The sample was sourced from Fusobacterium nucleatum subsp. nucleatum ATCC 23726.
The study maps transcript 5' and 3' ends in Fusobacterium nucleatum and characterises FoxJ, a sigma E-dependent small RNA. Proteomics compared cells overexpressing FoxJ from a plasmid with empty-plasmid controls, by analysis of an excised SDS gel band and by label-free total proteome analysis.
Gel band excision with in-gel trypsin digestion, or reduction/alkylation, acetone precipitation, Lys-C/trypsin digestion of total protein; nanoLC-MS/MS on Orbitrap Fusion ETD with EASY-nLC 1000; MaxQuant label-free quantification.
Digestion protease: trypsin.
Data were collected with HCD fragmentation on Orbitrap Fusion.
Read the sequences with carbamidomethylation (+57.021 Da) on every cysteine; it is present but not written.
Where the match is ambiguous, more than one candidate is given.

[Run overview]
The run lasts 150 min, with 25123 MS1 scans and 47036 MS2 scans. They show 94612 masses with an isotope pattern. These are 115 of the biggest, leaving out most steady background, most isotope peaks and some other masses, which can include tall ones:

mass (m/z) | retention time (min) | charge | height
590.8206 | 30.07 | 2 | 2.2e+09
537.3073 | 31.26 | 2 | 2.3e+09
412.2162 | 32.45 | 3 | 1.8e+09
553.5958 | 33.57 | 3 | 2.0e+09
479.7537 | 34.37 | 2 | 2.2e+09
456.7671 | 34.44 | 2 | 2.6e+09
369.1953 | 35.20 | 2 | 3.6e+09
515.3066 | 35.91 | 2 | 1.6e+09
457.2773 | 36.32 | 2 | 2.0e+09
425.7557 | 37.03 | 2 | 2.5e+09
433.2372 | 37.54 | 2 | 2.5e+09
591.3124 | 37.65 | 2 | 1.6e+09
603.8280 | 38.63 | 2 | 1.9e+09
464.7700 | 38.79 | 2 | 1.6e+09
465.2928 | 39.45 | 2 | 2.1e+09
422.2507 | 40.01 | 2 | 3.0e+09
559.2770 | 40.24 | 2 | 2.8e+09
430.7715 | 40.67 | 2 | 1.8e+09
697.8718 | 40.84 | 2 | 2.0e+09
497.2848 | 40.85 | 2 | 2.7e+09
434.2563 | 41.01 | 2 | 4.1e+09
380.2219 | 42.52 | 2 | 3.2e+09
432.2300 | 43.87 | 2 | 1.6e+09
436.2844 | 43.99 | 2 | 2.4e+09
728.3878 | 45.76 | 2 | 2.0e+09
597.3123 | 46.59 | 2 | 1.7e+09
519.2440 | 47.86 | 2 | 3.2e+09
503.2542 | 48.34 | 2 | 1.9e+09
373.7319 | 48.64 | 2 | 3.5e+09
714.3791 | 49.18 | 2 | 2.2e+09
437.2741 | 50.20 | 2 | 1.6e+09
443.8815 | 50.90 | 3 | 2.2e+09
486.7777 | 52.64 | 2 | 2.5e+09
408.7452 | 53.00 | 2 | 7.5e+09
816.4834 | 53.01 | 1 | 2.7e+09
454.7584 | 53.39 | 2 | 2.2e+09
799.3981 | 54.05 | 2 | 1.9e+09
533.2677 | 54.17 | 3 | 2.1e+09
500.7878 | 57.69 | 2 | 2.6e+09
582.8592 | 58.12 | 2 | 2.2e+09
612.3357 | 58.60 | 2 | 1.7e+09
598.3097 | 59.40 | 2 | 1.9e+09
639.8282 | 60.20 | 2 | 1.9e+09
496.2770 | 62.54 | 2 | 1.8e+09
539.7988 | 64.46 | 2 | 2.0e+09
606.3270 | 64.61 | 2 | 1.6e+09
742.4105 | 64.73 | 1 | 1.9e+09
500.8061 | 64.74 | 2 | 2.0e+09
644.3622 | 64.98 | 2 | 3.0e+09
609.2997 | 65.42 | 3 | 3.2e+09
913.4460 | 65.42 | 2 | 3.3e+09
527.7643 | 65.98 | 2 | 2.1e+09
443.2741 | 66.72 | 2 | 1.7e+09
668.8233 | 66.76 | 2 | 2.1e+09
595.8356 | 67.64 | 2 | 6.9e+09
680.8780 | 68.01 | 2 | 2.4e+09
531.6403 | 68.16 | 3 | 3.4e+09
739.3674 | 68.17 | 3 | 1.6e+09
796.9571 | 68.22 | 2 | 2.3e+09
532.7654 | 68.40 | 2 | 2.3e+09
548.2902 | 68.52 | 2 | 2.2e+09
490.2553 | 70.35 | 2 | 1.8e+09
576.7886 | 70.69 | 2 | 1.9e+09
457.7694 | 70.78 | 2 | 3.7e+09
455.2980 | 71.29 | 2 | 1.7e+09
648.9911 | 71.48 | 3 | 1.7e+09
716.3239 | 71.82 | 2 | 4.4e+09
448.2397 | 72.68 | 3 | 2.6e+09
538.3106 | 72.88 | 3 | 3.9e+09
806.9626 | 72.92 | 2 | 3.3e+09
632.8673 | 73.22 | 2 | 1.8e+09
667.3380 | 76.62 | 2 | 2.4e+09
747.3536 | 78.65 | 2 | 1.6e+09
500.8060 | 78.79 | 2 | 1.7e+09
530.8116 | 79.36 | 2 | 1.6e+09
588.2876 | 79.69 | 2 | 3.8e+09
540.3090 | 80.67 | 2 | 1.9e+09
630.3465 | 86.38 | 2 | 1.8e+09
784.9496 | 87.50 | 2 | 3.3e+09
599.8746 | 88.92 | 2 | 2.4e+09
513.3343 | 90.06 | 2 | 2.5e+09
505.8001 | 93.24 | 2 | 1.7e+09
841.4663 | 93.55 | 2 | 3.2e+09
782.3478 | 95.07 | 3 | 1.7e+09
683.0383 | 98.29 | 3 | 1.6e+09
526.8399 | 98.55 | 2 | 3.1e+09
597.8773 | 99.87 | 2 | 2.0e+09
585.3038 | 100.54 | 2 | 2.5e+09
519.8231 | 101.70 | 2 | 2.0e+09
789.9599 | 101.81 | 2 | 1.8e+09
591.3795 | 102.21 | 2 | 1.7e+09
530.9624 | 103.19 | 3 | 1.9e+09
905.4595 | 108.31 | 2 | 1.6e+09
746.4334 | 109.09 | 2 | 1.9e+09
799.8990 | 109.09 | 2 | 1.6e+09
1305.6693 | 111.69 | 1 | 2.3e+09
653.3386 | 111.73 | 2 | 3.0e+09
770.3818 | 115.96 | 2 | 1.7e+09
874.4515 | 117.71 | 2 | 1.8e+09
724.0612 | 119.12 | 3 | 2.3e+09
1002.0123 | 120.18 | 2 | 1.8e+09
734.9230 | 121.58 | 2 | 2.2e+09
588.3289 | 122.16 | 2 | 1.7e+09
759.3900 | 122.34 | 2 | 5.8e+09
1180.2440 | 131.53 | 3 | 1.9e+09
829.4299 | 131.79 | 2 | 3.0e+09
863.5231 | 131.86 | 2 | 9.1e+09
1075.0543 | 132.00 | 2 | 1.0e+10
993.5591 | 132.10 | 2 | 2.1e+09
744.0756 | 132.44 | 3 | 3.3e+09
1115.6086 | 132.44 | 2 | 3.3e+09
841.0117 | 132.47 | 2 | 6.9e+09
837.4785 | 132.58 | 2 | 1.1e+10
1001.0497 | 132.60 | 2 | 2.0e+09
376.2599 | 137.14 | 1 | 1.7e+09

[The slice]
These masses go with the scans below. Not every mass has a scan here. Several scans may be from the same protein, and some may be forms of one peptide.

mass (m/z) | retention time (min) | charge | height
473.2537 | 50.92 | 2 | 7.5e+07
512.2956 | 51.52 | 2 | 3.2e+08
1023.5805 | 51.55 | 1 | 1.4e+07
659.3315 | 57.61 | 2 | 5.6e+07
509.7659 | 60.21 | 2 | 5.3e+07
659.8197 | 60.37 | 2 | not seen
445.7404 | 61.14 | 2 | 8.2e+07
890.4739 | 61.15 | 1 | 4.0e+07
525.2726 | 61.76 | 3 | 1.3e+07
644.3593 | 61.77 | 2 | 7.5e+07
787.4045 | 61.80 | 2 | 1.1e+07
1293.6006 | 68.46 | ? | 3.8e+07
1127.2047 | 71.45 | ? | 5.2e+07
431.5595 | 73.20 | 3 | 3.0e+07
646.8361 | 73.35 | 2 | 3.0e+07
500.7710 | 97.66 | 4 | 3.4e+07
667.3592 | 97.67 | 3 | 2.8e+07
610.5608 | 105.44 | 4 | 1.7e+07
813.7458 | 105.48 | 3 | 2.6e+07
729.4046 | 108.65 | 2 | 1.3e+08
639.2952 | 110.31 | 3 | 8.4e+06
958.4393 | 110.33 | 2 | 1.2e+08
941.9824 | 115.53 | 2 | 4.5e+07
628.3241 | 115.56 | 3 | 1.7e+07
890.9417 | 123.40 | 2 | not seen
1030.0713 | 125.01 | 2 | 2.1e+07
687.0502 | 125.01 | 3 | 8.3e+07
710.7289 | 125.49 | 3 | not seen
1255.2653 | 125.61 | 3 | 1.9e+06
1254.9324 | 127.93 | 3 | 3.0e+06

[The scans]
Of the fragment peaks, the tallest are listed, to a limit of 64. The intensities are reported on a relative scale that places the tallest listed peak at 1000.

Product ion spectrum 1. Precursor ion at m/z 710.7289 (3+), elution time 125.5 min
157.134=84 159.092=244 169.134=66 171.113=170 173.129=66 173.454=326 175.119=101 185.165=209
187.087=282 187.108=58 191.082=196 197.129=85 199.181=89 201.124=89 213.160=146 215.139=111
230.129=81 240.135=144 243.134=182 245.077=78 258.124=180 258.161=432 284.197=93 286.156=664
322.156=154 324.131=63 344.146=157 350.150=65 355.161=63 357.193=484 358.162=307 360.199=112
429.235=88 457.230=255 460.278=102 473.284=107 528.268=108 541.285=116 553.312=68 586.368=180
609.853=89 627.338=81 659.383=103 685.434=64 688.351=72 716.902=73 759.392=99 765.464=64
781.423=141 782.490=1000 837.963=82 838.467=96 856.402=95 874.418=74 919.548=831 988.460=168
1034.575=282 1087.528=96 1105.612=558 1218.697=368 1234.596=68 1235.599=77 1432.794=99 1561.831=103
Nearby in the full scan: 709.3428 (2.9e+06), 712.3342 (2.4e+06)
Interpreted peaks:
360.199  y3 +NRA
473.284  y4 +L
586.368  y5 +L
685.434  y6 +V
782.490  y7 +P
919.548  y8 +H
460.278  y8++
1034.575  y9 +D
1105.612  y10 +A
553.312  y10++
1218.697  y11 +I
609.853  y11++
659.383  y12++ +V
1432.794  y13 +D
716.902  y13++
1561.831  y14 +E
781.423  y14++
837.963  y15++ +I
286.156  b2 +VW
357.193  b3 +A
765.464  y7-NH3
258.161  a2
169.134  int. PV-CO
171.113  int. AV
185.165  int. VI-CO
197.129  int. PV
213.160  int. VI
215.139  int. IE-CO
230.129  int. WA-CO
243.134  int. IE
245.077  int. ED
258.124  int. WA
284.197  int. AVI
324.131  int. ADH
344.146  int. EDV
358.162  int. IED
457.230  int. VIED
159.092  imm. W
838.467  y15++ M+1
Matches:
#1 VWAVIEDVIADHPVLLNRA: 99%
Protein: DNA-directed RNA polymerase subunit beta' (rpoC, Q8RHI7)

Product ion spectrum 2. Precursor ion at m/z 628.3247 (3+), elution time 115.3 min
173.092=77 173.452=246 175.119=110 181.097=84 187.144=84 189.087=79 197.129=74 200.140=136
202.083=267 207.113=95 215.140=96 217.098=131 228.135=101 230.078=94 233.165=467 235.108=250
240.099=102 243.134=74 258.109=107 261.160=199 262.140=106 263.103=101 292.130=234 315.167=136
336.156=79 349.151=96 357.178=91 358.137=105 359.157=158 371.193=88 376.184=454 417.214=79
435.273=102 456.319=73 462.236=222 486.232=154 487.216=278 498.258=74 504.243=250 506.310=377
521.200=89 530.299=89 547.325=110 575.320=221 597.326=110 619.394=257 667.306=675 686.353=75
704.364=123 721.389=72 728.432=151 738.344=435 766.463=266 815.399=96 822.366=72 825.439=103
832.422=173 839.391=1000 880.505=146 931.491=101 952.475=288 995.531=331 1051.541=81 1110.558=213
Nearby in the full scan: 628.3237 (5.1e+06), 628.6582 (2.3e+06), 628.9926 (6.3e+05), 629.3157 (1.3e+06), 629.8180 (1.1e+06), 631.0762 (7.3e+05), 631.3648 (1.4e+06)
Interpreted peaks:
262.140  y2 +DK
376.184  y3 +N
504.243  y4 +Q
667.306  y5 +Y
738.344  y6 +A
839.391  y7 +T
952.475  y8 +I
1051.541  y9 +V
261.160  b2 +LF
462.236  b4 +SN
575.320  b5 +I
704.364  b6 +E
832.422  b7 +Q
931.491  b8 +V
359.157  y3-NH3
486.232  y4-H2O
487.216  y4-NH3
822.366  y7-NH3
686.353  b6-H2O
815.399  b7-NH3
233.165  a2
547.325  a5
173.092  int. TA
187.144  int. IT-CO
197.129  int. IT-H2O
200.140  int. NI-CO
202.083  int. SN
207.113  int. FS-CO
215.140  int. IT
217.098  int. FS-H2O
228.135  int. NI
230.078  int. ND
235.108  int. FS
240.099  int. EQ-H2O
243.134  int. IE
258.109  int. EQ
292.130  int. YQ
315.167  int. SNI
336.156  int. TAY
349.151  int. FSN
357.178  int. NIE
358.137  int. QND
371.193  int. IEQ
521.200  int. YQND
Matches:
#1 LFSNIEQVITAYQNDK: 50%
#2 IFSNIEQVITAYQNDK: 50%
Protein: DNA-directed RNA polymerase subunit beta' (rpoC, Q8RHI7)
Likely also present: FDDNFIALFR/2 at m/z 629.32, with y1 175.119, b2 263.103, y3 435.273, y4 506.310, y5 619.394, y6 766.463, y7 880.505, y8 995.531, y9 1110.558

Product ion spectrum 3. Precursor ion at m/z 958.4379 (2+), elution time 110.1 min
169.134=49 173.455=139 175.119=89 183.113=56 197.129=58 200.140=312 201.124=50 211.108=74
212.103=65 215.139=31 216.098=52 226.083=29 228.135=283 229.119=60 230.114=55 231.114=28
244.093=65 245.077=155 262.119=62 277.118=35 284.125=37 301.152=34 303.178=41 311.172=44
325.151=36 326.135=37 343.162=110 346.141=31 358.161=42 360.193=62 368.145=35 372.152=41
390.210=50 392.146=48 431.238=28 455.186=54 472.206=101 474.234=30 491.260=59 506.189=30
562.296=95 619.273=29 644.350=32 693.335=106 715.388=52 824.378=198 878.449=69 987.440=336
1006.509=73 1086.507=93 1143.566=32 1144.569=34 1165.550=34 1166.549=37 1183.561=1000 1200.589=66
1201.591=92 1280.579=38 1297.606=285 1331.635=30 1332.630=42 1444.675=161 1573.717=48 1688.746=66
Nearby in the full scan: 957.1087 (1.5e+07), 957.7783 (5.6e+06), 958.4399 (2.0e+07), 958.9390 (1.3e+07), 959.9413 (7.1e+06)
Interpreted peaks:
175.119  y1 +R
303.178  y3 +GA
390.210  y4 +S
491.260  y5 +T
562.296  y6 +A
693.335  y7 +M
824.378  y8 +M
987.440  y9 +Y
1086.507  y10 +V
1183.561  y11 +P
1297.606  y12 +N
1444.675  y13 +F
1573.717  y14 +E
1688.746  y15 +D
228.135  b2 +NL
343.162  b3 +D
472.206  b4 +E
619.273  b5 +F
474.234  y5-NH3
1165.550  y11-H2O
1280.579  y12-NH3
211.108  b2-NH3
325.151  b3-H2O
326.135  b3-NH3
200.140  a2
169.134  int. PV-CO
197.129  int. PV
201.124  int. LD-CO
212.103  int. NP
216.098  int. SGA
229.119  int. LD
245.077  int. DE
262.119  int. FN
277.118  int. EF
311.172  int. NPV
358.161  int. LDE
360.193  int. PVY
392.146  int. DEF
506.189  int. DEFN
1166.549  y11-H2O M+1
Matches:
#1 NLDEFNPVYMMATSGAR: 99%
Protein: DNA-directed RNA polymerase subunit beta' (rpoC, Q8RHI7)

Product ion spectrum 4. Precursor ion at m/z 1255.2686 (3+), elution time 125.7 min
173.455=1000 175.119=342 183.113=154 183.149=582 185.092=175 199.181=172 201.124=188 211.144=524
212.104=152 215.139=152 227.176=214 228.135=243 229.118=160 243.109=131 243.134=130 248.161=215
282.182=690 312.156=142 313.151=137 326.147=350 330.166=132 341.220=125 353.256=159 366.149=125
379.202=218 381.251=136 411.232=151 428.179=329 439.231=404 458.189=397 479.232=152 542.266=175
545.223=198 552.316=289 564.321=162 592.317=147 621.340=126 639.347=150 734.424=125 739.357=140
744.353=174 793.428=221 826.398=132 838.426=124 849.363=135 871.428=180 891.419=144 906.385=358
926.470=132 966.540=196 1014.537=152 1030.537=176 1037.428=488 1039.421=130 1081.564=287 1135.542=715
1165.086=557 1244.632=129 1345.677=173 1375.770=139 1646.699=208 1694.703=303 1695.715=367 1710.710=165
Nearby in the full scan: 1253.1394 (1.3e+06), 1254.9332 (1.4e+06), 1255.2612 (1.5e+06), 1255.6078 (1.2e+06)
Interpreted peaks:
248.161  y2 +TK
379.202  y3 +M
542.266  y4 +Y
849.363  y6 +CF
906.385  y7 +G
1037.428  y8 +M
1694.703  y14
227.176  b2 +LL
592.317  b5 +M[+15.9949]FA
1030.537  b9
966.540  b9-CH4SO
199.181  a2
564.321  a5
1695.715  y14 M+1
Matches:
#1 LLM[+15.9949]FAPNNIISPSSGEPIAVPSQDMVMGCFYMTK as its M+2 isotope: 80%
#2 LLMFAPNNIISPSSGEPIAVPSQDM[+15.9949]VMGCFYMTK as its M+2 isotope: 5%
Protein: DNA-directed RNA polymerase subunit beta' (rpoC, Q8RHI7)

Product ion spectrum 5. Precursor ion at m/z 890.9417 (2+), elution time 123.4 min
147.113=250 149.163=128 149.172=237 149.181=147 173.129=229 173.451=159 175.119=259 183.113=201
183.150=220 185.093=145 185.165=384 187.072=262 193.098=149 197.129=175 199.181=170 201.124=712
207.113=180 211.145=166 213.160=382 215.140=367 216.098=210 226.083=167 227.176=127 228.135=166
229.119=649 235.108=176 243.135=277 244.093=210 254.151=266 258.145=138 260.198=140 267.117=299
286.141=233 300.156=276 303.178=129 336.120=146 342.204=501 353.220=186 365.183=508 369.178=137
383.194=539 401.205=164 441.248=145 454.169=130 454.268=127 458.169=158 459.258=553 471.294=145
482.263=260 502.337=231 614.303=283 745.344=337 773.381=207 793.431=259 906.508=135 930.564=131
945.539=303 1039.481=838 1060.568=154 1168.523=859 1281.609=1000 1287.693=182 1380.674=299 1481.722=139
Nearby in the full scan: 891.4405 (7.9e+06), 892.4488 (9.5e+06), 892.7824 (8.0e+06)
Interpreted peaks:
175.119  y1 +R
303.178  y3 +GA
614.303  y6 +SSH
745.344  y7 +M
1039.481  y9 +FF
1168.523  y10 +E
1281.609  y11 +L
1380.674  y12 +V
1481.722  y13 +T
187.072  b2 +EG
300.156  b3 +L
401.205  b4 +T
383.194  b4-H2O
482.263  b5-H2O
342.204  int. VLE
Matches:
#1 EGLTVLEFFMSSHGAR: 99%
Protein: DNA-directed RNA polymerase subunit beta' (rpoC, Q8RHI7)

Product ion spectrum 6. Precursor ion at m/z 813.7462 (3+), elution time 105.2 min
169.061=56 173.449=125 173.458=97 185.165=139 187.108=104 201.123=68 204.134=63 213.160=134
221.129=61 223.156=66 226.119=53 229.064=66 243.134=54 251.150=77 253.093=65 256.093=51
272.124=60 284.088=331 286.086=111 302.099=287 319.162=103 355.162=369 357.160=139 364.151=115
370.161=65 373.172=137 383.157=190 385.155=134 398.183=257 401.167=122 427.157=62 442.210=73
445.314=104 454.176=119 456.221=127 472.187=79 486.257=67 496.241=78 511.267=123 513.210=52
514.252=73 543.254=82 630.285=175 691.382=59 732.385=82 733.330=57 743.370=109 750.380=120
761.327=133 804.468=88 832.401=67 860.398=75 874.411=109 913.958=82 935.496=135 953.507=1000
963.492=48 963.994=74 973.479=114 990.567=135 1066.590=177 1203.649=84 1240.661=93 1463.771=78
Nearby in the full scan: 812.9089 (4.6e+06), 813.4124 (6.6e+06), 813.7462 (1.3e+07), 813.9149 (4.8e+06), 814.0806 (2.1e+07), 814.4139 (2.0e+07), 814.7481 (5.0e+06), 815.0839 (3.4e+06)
Interpreted peaks:
204.134  y2 +GK
319.162  y3 +D
456.221  y4 +H
543.254  y5 +S
630.285  y6 +S
743.370  y7 +I
953.507  y9 +PI
1066.590  y10 +I
1203.649  y11 +H
1463.771  y13 +PY
732.385  y13++
913.958  y16++ +TFD
963.492  y17++ +V
302.099  b3 +EGD
401.167  b4 +V
514.252  b5 +L
187.108  y2-NH3
935.496  y9-H2O
169.061  b2-H2O
284.088  b3-H2O
383.157  b4-H2O
496.241  b5-H2O
373.172  a4
486.257  a5
185.165  int. VL-CO
201.123  int. VT
213.160  int. VL
223.156  int. HI-CO
251.150  int. HI
253.093  int. HD
272.124  int. GDV
364.151  int. TFD
398.183  int. PYH
427.157  int. SSHD
511.267  int. PYHI
513.210  int. DPYH
963.994  y17++ M+1
Matches:
#1 EGDVLVTFDPYHIPIISSHDGK: 99%
Protein: DNA-directed RNA polymerase subunit beta' (rpoC, Q8RHI7)

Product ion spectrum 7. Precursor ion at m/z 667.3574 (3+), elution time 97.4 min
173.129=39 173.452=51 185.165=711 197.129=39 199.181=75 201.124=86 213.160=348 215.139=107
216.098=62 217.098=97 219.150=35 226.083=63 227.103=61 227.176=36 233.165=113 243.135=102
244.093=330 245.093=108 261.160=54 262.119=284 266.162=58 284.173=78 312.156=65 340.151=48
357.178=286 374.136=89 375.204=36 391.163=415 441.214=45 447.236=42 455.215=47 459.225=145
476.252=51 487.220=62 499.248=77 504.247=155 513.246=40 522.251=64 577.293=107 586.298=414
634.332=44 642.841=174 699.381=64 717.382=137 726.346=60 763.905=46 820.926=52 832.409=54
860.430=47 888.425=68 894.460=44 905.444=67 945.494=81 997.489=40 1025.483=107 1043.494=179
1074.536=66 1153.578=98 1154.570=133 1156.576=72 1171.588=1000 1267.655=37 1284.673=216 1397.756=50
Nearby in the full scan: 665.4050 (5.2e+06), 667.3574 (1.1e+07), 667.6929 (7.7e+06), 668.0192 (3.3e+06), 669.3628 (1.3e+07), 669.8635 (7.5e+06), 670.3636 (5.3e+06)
Interpreted peaks:
284.173  y2 +HK
447.236  y3 +Y
717.382  y5 +RN
832.409  y6 +D
945.494  y7 +I
1074.536  y8 +E
1171.588  y9 +P
586.298  y9++
1284.673  y10 +L
642.841  y10++
1397.756  y11 +I
699.381  y11++
763.905  y12++ +E
820.926  y13++ +N
894.460  y14++ +F
213.160  b2 +VL
266.162  y2-H2O
1153.578  y9-H2O
1154.570  y9-NH3
577.293  y9-H2O++
1267.655  y10-NH3
634.332  y10-NH3++
185.165  a2
199.181  int. IL-CO
215.139  int. EI-CO
216.098  int. NE-CO
226.083  int. NE-H2O
227.103  int. PE
227.176  int. IL
233.165  int. LF-CO
243.135  int. EI
244.093  int. NE
261.160  int. LF
262.119  int. FN
357.178  int. NEI
375.204  int. LFN
391.163  int. FNE
455.215  int. PEID
504.247  int. LFNE
Matches:
#1 VLFNEILPEIDRNYHK: 99%
Protein: DNA-directed RNA polymerase subunit beta' (rpoC, Q8RHI7)

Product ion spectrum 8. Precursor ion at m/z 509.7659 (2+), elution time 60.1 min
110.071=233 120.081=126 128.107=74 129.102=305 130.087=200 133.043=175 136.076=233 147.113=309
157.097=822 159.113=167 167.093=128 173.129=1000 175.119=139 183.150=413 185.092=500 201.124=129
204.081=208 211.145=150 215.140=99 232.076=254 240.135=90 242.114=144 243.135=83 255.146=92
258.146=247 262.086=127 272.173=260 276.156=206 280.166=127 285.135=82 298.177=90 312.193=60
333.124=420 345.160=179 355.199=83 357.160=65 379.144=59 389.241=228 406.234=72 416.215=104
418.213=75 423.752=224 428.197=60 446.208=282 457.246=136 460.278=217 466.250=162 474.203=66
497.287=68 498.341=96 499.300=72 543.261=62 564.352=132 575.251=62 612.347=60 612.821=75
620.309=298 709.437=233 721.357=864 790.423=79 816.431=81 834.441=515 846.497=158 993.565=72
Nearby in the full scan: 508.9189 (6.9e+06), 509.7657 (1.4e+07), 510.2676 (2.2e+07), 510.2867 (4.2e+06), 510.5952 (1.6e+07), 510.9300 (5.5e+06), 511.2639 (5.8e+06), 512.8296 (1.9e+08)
Interpreted peaks:
147.113  y1 +K
276.156  y2 +E
389.241  y3 +L
460.278  y4 +A
620.309  y5 +C
721.357  y6 +T
834.441  y7 +L
466.250  y8++ +P
185.092  b2 +SP
298.177  b3 +L
129.102  y1-H2O
130.087  y1-NH3
258.146  y2-H2O
816.431  y7-H2O
457.246  y8-H2O++
280.166  b3-H2O
157.097  a2
312.193  int. PLT
333.124  int. TCA
345.160  int. CAL
446.208  int. LTCA
474.203  int. CALE
543.261  int. PLTCA
133.043  imm. C(cam)
Matches:
#1 SPLTCALEK: 99%
Protein: DNA-directed RNA polymerase subunit beta' (rpoC, Q8RHI7)

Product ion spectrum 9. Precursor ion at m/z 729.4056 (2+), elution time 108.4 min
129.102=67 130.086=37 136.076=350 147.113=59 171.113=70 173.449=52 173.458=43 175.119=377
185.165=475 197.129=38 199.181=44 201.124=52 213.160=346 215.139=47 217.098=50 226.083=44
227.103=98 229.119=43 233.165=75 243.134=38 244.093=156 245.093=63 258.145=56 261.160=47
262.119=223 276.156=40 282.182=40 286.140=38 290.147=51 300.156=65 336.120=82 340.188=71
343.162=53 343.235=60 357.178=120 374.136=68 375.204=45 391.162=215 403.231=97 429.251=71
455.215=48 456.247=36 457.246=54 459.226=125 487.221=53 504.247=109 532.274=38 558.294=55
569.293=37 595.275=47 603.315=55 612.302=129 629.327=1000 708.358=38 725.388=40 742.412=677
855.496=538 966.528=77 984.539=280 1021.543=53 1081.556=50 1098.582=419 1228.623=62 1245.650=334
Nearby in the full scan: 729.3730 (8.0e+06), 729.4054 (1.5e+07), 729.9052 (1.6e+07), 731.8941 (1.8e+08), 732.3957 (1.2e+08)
Compared with scan 7, the neutral mass is about 542.25 Da lighter. Recurring here: that scan's b2. Moved by the same mass: that scan's y6 to 290.147 (y2 here), y7 to 403.231 (y3 here), y8 to 532.274 (y4 here), y9 to 629.327 (y5 here), y10 to 742.412 (y6 here).
Interpreted peaks:
175.119  y1 +R
290.147  y2 +D
403.231  y3 +I
532.274  y4 +E
629.327  y5 +P
742.412  y6 +L
855.496  y7 +I
984.539  y8 +E
1098.582  y9 +N
1245.650  y10 +F
213.160  b2 +VL
603.315  b5 +FNE
612.302  y5-NH3
725.388  y6-NH3
966.528  y8-H2O
1081.556  y9-NH3
1228.623  y10-NH3
457.246  b4-NH3
185.165  a2
201.124  int. ID-CO
215.139  int. EI-CO
226.083  int. NE-H2O
227.103  int. PE
229.119  int. ID
233.165  int. LF-CO
243.134  int. EI
244.093  int. NE
261.160  int. LF
262.119  int. FN
340.188  int. LPE
357.178  int. NEI
375.204  int. LFN
391.162  int. FNE
455.215  int. PEID
504.247  int. LFNE
Matches:
#1 VLFNEILPEIDR: 99%
Protein: DNA-directed RNA polymerase subunit beta' (rpoC, Q8RHI7)

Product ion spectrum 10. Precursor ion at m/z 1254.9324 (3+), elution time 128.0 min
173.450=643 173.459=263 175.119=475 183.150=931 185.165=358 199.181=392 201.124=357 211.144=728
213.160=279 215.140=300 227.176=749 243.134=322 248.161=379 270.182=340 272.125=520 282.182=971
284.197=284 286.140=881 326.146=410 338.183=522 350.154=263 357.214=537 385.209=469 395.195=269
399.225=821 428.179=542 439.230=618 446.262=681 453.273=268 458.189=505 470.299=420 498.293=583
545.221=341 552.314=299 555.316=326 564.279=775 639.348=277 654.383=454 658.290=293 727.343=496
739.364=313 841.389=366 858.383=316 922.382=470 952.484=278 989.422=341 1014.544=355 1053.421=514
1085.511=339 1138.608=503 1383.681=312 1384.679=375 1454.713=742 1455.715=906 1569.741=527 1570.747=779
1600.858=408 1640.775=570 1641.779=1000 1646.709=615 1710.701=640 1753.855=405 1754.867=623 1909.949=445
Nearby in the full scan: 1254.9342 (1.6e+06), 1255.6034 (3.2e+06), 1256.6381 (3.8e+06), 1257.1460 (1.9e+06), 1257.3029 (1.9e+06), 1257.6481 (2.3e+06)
Interpreted peaks:
248.161  y2 +TK
395.195  y3 +M[+15.9949]
922.382  y7
1053.421  y8 +M
1710.701  y14
227.176  b2 +LL
1014.544  b9
858.383  y7-CH4SO
989.422  y8-CH4SO
1646.709  y14-CH4SO
199.181  a2
Matches:
#1 LLMFAPNNIISPSSGEPIAVPSQDMVMGCFYM[+15.9949]TK as its M+1 isotope: 60%
Protein: DNA-directed RNA polymerase subunit beta' (rpoC, Q8RHI7), if the peptide is right

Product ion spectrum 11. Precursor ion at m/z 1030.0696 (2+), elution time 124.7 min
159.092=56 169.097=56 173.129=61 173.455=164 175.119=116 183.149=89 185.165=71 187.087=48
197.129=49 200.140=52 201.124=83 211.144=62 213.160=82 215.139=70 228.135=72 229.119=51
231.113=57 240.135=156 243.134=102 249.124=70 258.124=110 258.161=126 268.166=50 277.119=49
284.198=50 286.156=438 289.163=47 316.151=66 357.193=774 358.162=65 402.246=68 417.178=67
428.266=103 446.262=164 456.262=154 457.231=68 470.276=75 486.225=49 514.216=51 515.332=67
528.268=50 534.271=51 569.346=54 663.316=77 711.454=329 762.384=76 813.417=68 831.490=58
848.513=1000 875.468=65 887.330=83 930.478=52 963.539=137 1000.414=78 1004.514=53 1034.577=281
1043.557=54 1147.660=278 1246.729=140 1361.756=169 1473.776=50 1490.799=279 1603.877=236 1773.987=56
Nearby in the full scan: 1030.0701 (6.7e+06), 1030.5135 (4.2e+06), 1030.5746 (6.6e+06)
Relative to scan 1, this peptide measures about 71.04 Da lighter. Recurring here: scan 1's b2 and b3. Moved by the same mass: that scan's y3 to 289.163 (y2 here), y4 to 402.246 (y3 here), y5 to 515.332 (y4 here), y7 to 711.454 (y6 here), y8 to 848.513 (y7 here).
Interpreted peaks:
175.119  y1 +R
289.163  y2 +N
402.246  y3 +L
515.332  y4 +L
711.454  y6 +PV
848.513  y7 +H
963.539  y8 +D
1034.577  y9 +A
1147.660  y10 +I
1246.729  y11 +V
1361.756  y12 +D
1490.799  y13 +E
1603.877  y14 +I
1773.987  y16 +AV
286.156  b2 +VW
357.193  b3 +A
456.262  b4 +V
569.346  b5 +I
813.417  b7 +ED
831.490  y7-NH3
1473.776  y13-NH3
258.161  a2
428.266  a4
185.165  int. VI-CO
197.129  int. PV
200.140  int. LN-CO
213.160  int. VI
215.139  int. IE-CO
228.135  int. LN
243.134  int. IE
258.124  int. WA
284.198  int. AVI
358.162  int. IED
457.231  int. VIED
470.276  int. WAVI
159.092  imm. W
Matches:
#1 VWAVIEDVIADHPVLLNR: 99%
Protein: DNA-directed RNA polymerase subunit beta' (rpoC, Q8RHI7)

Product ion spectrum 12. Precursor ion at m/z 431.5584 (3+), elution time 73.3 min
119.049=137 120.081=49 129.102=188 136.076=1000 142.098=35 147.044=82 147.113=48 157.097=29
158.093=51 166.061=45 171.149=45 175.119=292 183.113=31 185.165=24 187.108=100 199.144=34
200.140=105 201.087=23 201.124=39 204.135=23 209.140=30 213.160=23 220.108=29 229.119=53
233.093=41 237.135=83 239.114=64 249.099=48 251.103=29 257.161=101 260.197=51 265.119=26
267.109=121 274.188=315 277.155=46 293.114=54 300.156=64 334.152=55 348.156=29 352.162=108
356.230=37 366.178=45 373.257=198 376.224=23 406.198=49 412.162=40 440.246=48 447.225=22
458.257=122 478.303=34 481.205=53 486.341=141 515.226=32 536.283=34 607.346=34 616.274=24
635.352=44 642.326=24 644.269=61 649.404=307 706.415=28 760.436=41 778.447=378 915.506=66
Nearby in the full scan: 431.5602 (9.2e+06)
Interpreted peaks:
175.119  y1 +R
274.188  y2 +V
373.257  y3 +V
486.341  y4 +L
649.404  y5 +Y
778.447  y6 +E
915.506  y7 +H
458.257  y7++
515.226  b4
644.269  b5 +E
158.093  y1-NH3
257.161  y2-NH3
356.230  y3-NH3
760.436  y6-H2O
251.103  a2
616.274  a5
171.149  int. VV-CO
185.165  int. LV-CO
199.144  int. VV
209.140  int. VH-CO
213.160  int. LV
237.135  int. VH
239.114  int. HE-CO
249.099  int. HE-H2O
265.119  int. EY-CO
267.109  int. HE
277.155  int. YL
293.114  int. EY
352.162  int. DVH
366.178  int. VHE
376.224  int. YLV
406.198  int. EYL
481.205  int. DVHE
136.076  imm. Y
Matches:
#1 YDVHEYLVVR: 99%
Protein: DNA-directed RNA polymerase subunit beta' (rpoC, Q8RHI7)

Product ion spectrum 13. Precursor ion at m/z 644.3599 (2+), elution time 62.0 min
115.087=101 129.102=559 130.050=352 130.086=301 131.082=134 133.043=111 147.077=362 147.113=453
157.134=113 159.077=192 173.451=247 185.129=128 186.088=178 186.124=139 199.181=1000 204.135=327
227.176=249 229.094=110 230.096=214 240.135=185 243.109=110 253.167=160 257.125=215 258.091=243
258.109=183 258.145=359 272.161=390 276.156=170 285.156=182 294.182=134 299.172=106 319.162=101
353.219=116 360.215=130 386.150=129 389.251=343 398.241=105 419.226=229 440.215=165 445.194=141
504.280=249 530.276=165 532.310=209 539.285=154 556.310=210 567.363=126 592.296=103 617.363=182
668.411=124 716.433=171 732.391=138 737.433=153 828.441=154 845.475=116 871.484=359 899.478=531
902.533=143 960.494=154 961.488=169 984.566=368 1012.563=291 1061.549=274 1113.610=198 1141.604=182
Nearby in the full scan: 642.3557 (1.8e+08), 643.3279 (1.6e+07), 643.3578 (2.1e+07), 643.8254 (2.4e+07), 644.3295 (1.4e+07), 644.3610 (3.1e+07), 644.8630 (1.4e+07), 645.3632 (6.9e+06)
Against scan 8, this peptide measures about 269.19 Da heavier. The peaks in common include scan 8's y1 and y2. Moved by the same mass: that scan's b3 to 567.363 (b5 here).
Interpreted peaks:
147.113  y1 +K
276.156  y2 +E
567.363  b5
668.411  b6 +T
828.441  b7 +C
899.478  b8 +A
1012.563  b9 +L
1141.604  b10 +E
129.102  y1-H2O
130.086  y1-NH3
258.145  y2-H2O
253.167  b2-NH3
871.484  a8
984.566  a9
1113.610  a10
133.043  imm. C(cam)
Matches:
#1 IRSPLTCALEK: 99%
Protein: DNA-directed RNA polymerase subunit beta' (rpoC, Q8RHI7)

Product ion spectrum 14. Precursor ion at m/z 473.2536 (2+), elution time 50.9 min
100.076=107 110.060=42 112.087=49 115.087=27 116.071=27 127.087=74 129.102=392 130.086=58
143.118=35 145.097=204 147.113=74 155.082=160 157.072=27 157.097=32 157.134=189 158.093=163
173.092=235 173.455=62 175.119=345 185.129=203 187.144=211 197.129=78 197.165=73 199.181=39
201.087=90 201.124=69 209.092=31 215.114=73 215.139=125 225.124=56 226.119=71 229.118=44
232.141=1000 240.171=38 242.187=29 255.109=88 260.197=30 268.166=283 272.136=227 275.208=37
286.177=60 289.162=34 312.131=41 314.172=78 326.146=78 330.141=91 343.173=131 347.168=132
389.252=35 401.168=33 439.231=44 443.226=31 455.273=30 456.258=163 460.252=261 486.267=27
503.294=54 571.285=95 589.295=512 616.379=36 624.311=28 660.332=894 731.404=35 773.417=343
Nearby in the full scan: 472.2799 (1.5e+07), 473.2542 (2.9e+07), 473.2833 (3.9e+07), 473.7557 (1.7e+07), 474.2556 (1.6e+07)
Interpreted peaks:
175.119  y1 +R
232.141  y2 +G
347.168  y3 +D
460.252  y4 +I
589.295  y5 +E
660.332  y6 +A
773.417  y7 +L
173.092  b2 +AT
286.177  b3 +L
158.093  y1-NH3
215.114  y2-NH3
330.141  y3-NH3
443.226  y4-NH3
571.285  y5-H2O
155.082  b2-H2O
268.166  b3-H2O
145.097  a2
157.134  int. LA-CO
185.129  int. LA
187.144  int. TL-CO
197.129  int. TL-H2O
201.087  int. AE
201.124  int. ID-CO
215.139  int. TL
229.118  int. ID
314.172  int. LAE
112.087  imm. R-NH3
Matches:
#1 ATLAEIDGR: 99%
Protein: DNA-directed RNA polymerase subunit beta' (rpoC, Q8RHI7)
Likely also present: KIITDLDLNNKK/3 at m/z 472.28, with y1 147.113, b2 242.187, y2 275.208, y3 389.252, y4 503.294, y5 616.379, y6 731.404

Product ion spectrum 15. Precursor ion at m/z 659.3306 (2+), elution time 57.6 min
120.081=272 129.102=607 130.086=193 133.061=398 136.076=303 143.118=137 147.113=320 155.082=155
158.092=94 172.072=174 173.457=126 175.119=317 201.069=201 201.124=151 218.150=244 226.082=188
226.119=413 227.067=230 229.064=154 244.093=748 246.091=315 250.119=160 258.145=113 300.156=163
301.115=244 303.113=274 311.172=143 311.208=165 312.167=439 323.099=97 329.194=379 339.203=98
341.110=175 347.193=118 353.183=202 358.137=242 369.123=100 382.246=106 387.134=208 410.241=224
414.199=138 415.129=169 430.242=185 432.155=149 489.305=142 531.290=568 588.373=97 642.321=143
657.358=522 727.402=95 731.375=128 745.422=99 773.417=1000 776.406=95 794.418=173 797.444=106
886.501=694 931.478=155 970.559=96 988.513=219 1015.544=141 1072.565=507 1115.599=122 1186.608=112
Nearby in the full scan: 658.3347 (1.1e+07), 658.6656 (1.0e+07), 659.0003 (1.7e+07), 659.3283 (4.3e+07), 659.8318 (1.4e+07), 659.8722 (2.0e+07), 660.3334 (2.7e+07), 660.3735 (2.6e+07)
Interpreted peaks:
175.119  y1 +R
329.194  y3 +PG
430.242  y4 +T
531.290  y5 +T
773.417  y7 +IE
886.501  y8 +L
1015.544  y9 +E
1072.565  y10 +G
1186.608  y11 +N
246.091  b2 +MN
303.113  b3 +G
432.155  b4 +E
158.092  y1-NH3
312.167  y3-NH3
642.321  y6-H2O
229.064  b2-NH3
415.129  b4-NH3
300.156  int. GEL
301.115  int. NGE
414.199  int. NGEL
Matches:
#1 MNGELIETTPGR: 99%
Protein: DNA-directed RNA polymerase subunit beta' (rpoC, Q8RHI7)
Likely also present: DQNYPGAIAIHHPNVAEK/3 at m/z 658.67, with y1 147.113, b2 244.093, y3 347.193, b3 358.137, y6 657.358, y7 794.418, y8 931.478, y10 1115.599

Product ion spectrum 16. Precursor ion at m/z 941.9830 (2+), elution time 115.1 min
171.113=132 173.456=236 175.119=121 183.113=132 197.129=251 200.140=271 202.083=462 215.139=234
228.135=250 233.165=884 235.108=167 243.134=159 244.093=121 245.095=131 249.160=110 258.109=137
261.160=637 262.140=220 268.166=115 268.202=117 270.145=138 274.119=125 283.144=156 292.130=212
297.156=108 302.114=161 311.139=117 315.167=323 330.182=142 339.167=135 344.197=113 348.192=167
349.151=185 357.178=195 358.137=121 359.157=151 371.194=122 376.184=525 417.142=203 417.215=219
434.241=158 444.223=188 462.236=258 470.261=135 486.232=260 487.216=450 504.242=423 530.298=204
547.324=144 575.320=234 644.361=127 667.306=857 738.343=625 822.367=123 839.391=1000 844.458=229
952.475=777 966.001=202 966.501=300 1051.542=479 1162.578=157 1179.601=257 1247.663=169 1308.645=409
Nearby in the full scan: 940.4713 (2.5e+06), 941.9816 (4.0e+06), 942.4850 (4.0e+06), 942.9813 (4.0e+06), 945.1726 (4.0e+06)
Interpreted peaks:
262.140  y2 +DK
376.184  y3 +N
504.242  y4 +Q
667.306  y5 +Y
738.343  y6 +A
839.391  y7 +T
952.475  y8 +I
1051.542  y9 +V
1179.601  y10 +Q
1308.645  y11 +E
261.160  b2 +LF
348.192  b3 +S
462.236  b4 +N
575.320  b5 +I
359.157  y3-NH3
486.232  y4-H2O
487.216  y4-NH3
822.367  y7-NH3
1162.578  y10-NH3
330.182  b3-H2O
444.223  b4-H2O
233.165  a2
434.241  a4
547.324  a5
197.129  int. IT-H2O
200.140  int. NI-CO
202.083  int. SN
215.139  int. IT
228.135  int. NI
235.108  int. FS
243.134  int. IE
258.109  int. EQ
292.130  int. YQ
297.156  int. SNI-H2O
315.167  int. SNI
339.167  int. NIE-H2O
349.151  int. FSN
357.178  int. NIE
358.137  int. QND
371.194  int. IEQ
470.261  int. IEQV
Matches:
#1 LFSNIEQVITAYQNDK: 50%
#2 IFSNIEQVITAYQNDK: 50%
Protein: DNA-directed RNA polymerase subunit beta' (rpoC, Q8RHI7)

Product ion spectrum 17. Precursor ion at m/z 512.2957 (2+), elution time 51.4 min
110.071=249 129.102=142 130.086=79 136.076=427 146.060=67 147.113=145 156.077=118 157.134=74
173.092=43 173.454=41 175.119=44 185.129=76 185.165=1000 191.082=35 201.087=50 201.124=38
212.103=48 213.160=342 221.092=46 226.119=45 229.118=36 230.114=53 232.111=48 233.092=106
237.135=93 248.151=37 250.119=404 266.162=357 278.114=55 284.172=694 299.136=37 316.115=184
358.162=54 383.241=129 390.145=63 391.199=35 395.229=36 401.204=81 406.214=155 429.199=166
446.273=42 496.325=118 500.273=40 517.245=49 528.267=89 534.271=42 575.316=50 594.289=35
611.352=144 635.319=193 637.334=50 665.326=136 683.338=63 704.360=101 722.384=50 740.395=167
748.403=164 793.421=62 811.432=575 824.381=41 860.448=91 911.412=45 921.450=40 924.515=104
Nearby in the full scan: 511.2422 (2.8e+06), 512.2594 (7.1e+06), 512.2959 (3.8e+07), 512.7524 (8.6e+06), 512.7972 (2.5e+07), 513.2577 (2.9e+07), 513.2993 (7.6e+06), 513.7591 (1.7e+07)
Interpreted peaks:
147.113  y1 +K
284.172  y2 +H
383.241  y3 +V
496.325  y4 +L
611.352  y5 +D
740.395  y6 +E
811.432  y7 +A
924.515  y8 +L
213.160  b2 +VL
528.267  b5 +AED
129.102  y1-H2O
130.086  y1-NH3
266.162  y2-H2O
722.384  y6-H2O
793.421  y7-H2O
395.229  b4-H2O
185.165  a2
500.273  a5
157.134  int. LA-CO
173.092  int. AE-CO
185.129  int. LA
201.087  int. AE
201.124  int. DL-CO
229.118  int. DL
237.135  int. VH
316.115  int. AED
358.162  int. EDL
429.199  int. LAED
110.071  imm. H
Matches:
#1 VLAEDLVHK: 99%
Protein: DNA-directed RNA polymerase subunit beta' (rpoC, Q8RHI7)
Likely also present: YGVEEIGTR/2 at m/z 512.26, with y1 175.119, b2 221.092, y4 446.273, y5 575.316, y6 704.360, y8 860.448

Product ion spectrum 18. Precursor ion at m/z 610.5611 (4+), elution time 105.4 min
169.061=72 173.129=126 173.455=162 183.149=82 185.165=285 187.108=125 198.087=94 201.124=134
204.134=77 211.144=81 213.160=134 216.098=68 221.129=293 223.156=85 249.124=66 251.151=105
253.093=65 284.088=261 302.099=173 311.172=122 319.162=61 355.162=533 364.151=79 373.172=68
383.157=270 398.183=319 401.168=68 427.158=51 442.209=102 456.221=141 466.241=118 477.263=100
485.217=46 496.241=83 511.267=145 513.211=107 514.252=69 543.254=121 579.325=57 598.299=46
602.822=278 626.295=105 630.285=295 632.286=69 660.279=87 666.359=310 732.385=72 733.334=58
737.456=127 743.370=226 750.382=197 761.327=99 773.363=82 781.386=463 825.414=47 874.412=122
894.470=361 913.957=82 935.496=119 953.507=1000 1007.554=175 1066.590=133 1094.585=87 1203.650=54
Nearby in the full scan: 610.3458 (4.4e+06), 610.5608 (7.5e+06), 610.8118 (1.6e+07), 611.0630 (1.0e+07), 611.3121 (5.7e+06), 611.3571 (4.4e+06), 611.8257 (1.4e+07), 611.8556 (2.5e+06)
The same neutral mass as scan 6, at another charge and at about the same time. Shared peaks include that scan's y5, y6, y7, y9, y10, y11, y13++ and y16++.
Interpreted peaks:
204.134  y2 +GK
319.162  y3 +D
456.221  y4 +H
543.254  y5 +S
630.285  y6 +S
743.370  y7 +I
953.507  y9 +PI
1066.590  y10 +I
1203.650  y11 +H
732.385  y13++ +PY
913.957  y16++ +TFD
302.099  b3 +EGD
401.168  b4 +V
514.252  b5 +L
187.108  y2-NH3
935.496  y9-H2O
781.386  y14-NH3++
169.061  b2-H2O
284.088  b3-H2O
383.157  b4-H2O
496.241  b5-H2O
373.172  a4
173.129  int. VT-CO
183.149  int. IP-CO
185.165  int. VL-CO
201.124  int. VT
211.144  int. IP
213.160  int. VL
221.129  int. TF-CO
223.156  int. HI-CO
249.124  int. TF
251.151  int. HI
253.093  int. HD
364.151  int. TFD
398.183  int. PYH
427.158  int. SSHD
511.267  int. PYHI
513.211  int. DPYH
Matches:
#1 EGDVLVTFDPYHIPIISSHDGK: 99%
Protein: DNA-directed RNA polymerase subunit beta' (rpoC, Q8RHI7)

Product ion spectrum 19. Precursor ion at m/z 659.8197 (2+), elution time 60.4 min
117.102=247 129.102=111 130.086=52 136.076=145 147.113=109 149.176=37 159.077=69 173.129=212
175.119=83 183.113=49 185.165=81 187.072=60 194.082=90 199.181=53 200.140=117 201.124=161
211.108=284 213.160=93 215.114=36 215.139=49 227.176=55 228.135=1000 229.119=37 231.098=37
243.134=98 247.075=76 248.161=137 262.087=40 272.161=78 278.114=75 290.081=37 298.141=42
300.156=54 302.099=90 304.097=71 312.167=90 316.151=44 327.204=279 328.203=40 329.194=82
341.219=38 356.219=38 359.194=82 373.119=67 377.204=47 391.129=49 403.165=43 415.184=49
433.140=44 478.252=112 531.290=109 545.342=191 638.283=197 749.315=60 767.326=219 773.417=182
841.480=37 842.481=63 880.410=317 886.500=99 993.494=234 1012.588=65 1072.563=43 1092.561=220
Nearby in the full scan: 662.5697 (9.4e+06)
Relative to scan 15, the neutral mass is about 0.98 Da heavier. Recurring here: scan 15's y1, y3, y5, y7, y8 and y10. Moved by the same mass: scan 15's b2 to 247.075, b3 to 304.097, b4 to 433.140.
Interpreted peaks:
175.119  y1 +R
329.194  y3 +PG
531.290  y5 +TT
773.417  y7 +IE
886.500  y8 +L
1072.563  y10 +GE
247.075  b2 +MN[+0.9840]
304.097  b3 +G
433.140  b4 +E
215.114  y2-NH3
312.167  y3-NH3
Matches:
#1 MN[+0.9840]GELIETTPGR: 90%
Protein: DNA-directed RNA polymerase subunit beta' (rpoC, Q8RHI7)

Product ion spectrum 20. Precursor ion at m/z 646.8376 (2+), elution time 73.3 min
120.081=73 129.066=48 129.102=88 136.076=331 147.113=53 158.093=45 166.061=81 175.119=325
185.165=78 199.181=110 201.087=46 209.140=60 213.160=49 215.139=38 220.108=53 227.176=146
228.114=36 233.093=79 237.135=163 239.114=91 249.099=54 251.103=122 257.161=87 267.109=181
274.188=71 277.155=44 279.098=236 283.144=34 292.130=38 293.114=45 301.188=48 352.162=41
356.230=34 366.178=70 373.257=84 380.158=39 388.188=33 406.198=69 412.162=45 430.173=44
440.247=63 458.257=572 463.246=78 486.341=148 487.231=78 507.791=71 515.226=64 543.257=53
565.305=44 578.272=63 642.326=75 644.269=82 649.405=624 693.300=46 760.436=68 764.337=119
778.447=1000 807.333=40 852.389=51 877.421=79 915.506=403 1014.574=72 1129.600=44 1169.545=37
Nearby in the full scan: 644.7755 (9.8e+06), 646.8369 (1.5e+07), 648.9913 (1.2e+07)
The same neutral mass as scan 12, in a different charge state and at about the same time. The peaks in common include that scan's y1, y2, y3, y4, y5, y6, y7 and y7++.
Interpreted peaks:
175.119  y1 +R
274.188  y2 +V
373.257  y3 +V
486.341  y4 +L
649.405  y5 +Y
778.447  y6 +E
915.506  y7 +H
458.257  y7++
1014.574  y8 +V
507.791  y8++
1129.600  y9 +D
565.305  y9++
279.098  b2 +YD
515.226  b4 +VH
644.269  b5 +E
807.333  b6 +Y
158.093  y1-NH3
257.161  y2-NH3
356.230  y3-NH3
760.436  y6-H2O
251.103  a2
487.231  a4
185.165  int. LV-CO
209.140  int. VH-CO
213.160  int. LV
237.135  int. VH
239.114  int. HE-CO
249.099  int. HE-H2O
267.109  int. HE
277.155  int. YL
293.114  int. EY
352.162  int. DVH
366.178  int. VHE
388.188  int. EYL-H2O
406.198  int. EYL
412.162  int. HEY-H2O
430.173  int. HEY
543.257  int. HEYL
136.076  imm. Y
Matches:
#1 YDVHEYLVVR: 99%
Protein: DNA-directed RNA polymerase subunit beta' (rpoC, Q8RHI7)

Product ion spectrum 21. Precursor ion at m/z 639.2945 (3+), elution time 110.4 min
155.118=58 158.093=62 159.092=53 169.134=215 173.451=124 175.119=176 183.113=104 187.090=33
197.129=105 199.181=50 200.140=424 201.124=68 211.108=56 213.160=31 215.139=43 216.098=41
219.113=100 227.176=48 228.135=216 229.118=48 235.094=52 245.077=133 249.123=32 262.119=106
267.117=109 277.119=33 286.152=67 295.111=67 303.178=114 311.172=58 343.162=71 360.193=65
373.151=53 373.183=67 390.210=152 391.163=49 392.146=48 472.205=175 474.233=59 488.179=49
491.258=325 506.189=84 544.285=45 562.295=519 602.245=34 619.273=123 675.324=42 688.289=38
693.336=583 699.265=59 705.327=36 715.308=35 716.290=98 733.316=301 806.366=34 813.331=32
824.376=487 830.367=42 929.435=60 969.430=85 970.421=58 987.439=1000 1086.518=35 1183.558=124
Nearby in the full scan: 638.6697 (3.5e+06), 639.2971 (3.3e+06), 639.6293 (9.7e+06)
Same neutral mass as scan 3, in a different charge state and at about the same time. Recurring here: that scan's y4, y5, y6, y7, y8, y9, y10 and y11.
Interpreted peaks:
175.119  y1 +R
303.178  y3 +GA
390.210  y4 +S
491.258  y5 +T
562.295  y6 +A
693.336  y7 +M
824.376  y8 +M
987.439  y9 +Y
1086.518  y10 +V
1183.558  y11 +P
228.135  b2 +NL
343.162  b3 +D
472.205  b4 +E
619.273  b5 +F
733.316  b6 +N
830.367  b7 +P
929.435  b8 +V
158.093  y1-NH3
286.152  y3-NH3
373.183  y4-NH3
474.233  y5-NH3
544.285  y6-H2O
675.324  y7-H2O
806.366  y8-H2O
969.430  y9-H2O
970.421  y9-NH3
211.108  b2-NH3
602.245  b5-NH3
715.308  b6-H2O
716.290  b6-NH3
200.140  a2
169.134  int. PV-CO
197.129  int. PV
201.124  int. LD-CO
216.098  int. SGA
229.118  int. LD
245.077  int. DE
249.123  int. EF-CO
262.119  int. FN
267.117  int. YM-CO
277.119  int. EF
295.111  int. YM
311.172  int. NPV
360.193  int. PVY
373.151  int. EFN-H2O
391.163  int. EFN
392.146  int. DEF
506.189  int. DEFN
Matches:
#1 NLDEFNPVYMMATSGAR: 99%
Protein: DNA-directed RNA polymerase subunit beta' (rpoC, Q8RHI7)

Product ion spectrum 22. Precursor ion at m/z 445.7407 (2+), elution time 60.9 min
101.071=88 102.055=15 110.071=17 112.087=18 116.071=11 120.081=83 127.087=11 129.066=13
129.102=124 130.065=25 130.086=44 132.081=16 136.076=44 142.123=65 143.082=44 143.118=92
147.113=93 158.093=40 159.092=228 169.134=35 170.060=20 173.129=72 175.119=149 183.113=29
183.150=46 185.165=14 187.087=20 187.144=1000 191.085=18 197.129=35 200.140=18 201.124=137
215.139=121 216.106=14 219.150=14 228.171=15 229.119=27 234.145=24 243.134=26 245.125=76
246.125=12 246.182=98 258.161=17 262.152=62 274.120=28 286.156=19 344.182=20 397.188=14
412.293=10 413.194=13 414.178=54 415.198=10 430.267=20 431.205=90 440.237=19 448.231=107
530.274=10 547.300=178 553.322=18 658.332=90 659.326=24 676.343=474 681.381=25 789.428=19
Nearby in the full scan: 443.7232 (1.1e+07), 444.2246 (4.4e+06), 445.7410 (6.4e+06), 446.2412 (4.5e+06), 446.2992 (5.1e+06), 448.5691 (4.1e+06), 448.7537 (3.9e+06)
Interpreted peaks:
175.119  y1 +R
262.152  y2 +S
448.231  y3 +W
547.300  y4 +V
676.343  y5 +E
789.428  y6 +I
215.139  b2 +TI
344.182  b3 +E
158.093  y1-NH3
245.125  y2-NH3
431.205  y3-NH3
530.274  y4-NH3
658.332  y5-H2O
197.129  b2-H2O
187.144  a2
201.124  int. EV-CO
229.119  int. EV
243.134  int. IE
246.125  int. WS-CO
258.161  int. VW-CO
274.120  int. WS
286.156  int. VW
397.188  int. EVW-H2O
415.198  int. EVW
102.055  imm. E
112.087  imm. R-NH3
159.092  imm. W
Matches:
#1 TIEVWSR: 99%
Protein: DNA-directed RNA polymerase subunit beta' (rpoC, Q8RHI7)

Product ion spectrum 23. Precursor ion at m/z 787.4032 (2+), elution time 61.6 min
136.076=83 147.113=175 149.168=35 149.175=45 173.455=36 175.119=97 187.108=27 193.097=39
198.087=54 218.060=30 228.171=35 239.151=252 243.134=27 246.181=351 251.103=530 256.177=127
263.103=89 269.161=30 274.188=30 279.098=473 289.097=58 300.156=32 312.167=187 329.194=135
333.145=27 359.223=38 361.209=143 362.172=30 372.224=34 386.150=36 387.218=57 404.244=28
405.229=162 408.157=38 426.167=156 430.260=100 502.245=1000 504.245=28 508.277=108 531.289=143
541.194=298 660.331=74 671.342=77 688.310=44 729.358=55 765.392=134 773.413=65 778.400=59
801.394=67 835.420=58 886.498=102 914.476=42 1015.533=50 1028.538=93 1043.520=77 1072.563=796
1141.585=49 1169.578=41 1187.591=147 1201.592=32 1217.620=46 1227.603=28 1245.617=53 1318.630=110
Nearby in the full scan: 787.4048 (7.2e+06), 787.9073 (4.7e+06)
Compared with scan 19, this peptide measures about 255.17 Da heavier. The peaks in common include that scan's y1, y3, y5, y7, y8 and y10. Moved by the same mass: scan 19's b2 to 502.245 (b4 here), b4 to 688.310 (b6 here).
Interpreted peaks:
175.119  y1 +R
329.194  y3 +PG
531.289  y5 +TT
660.331  y6 +E
773.413  y7 +I
886.498  y8 +L
1015.533  y9 +E
508.277  y9++
1072.563  y10 +G
1187.591  y11 +N[+0.9840]
1318.630  y12 +M
256.177  b2 +VR
387.218  b3 +M
502.245  b4 +N[+0.9840]
688.310  b6 +GE
801.394  b7 +L
914.476  b8 +I
1043.520  b9 +E
1245.617  b11 +TT
312.167  y3-NH3
1169.578  y11-H2O
729.358  y13-NH3++
239.151  b2-NH3
1227.603  b11-H2O
359.223  a3
1217.620  a11
778.400  p-H2O++
243.134  int. EL
300.156  int. GEL
Matches:
#1 VRMN[+0.9840]GELIETTPGR: 99%
Protein: DNA-directed RNA polymerase subunit beta' (rpoC, Q8RHI7)

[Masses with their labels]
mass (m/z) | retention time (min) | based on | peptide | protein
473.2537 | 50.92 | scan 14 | ATLAEIDGR | rpoC
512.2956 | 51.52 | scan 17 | VLAEDLVHK | rpoC
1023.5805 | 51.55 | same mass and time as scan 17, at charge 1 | VLAEDLVHK | rpoC
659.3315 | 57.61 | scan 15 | MNGELIETTPGR | rpoC
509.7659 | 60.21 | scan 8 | SPLTCALEK | rpoC
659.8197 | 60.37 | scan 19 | MN[+0.9840]GELIETTPGR | rpoC
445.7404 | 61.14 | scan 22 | TIEVWSR | rpoC
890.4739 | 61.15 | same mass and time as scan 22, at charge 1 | TIEVWSR | rpoC
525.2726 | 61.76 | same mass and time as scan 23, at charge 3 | VRMN[+0.9840]GELIETTPGR | rpoC
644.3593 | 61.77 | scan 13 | IRSPLTCALEK | rpoC
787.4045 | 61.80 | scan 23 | VRMN[+0.9840]GELIETTPGR | rpoC
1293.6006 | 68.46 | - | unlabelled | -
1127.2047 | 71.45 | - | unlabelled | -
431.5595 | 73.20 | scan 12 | YDVHEYLVVR | rpoC
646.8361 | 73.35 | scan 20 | YDVHEYLVVR | rpoC
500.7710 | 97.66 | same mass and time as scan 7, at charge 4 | VLFNEILPEIDRNYHK | rpoC
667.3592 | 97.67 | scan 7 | VLFNEILPEIDRNYHK | rpoC
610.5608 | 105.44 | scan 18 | EGDVLVTFDPYHIPIISSHDGK | rpoC
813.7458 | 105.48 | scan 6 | EGDVLVTFDPYHIPIISSHDGK | rpoC
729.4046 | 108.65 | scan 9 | VLFNEILPEIDR | rpoC
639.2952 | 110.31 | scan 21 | NLDEFNPVYMMATSGAR | rpoC
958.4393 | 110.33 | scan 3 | NLDEFNPVYMMATSGAR | rpoC
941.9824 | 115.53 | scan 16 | LFSNIEQVITAYQNDK (I or L uncertain) | rpoC
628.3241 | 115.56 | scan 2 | LFSNIEQVITAYQNDK (I or L uncertain) | rpoC
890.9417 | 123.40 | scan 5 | EGLTVLEFFMSSHGAR | rpoC
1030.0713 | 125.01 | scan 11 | VWAVIEDVIADHPVLLNR | rpoC
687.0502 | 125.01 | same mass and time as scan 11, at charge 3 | VWAVIEDVIADHPVLLNR | rpoC
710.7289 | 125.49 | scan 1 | VWAVIEDVIADHPVLLNRA | rpoC
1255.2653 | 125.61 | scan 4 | LLM[+15.9949]FAPNNIISPSSGEPIAVPSQDMVMGCFYMTK as its M+2 isotope (site uncertain) | rpoC
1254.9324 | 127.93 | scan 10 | LLMFAPNNIISPSSGEPIAVPSQDMVMGCFYM[+15.9949]TK as its M+1 isotope (uncertain) | rpoC, if the peptide is right

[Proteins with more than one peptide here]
- Scans 1, 2, 3, 4, 5, 6, 7, 8, 9, 11, 12, 13, 14, 15, 16, 17, 18, 19, 20, 21, 22 and 23: 17 peptides of DNA-directed RNA polymerase subunit beta' (rpoC, Q8RHI7). These scans cover residues 397-415, 471-504, 515-530, 539-568, 656-662, 674-690, 724-739, 803-811, 840-850, 964-985, 1001-1010 and 1089-1097 of its 1319 residues. Scan 10 may belong here too.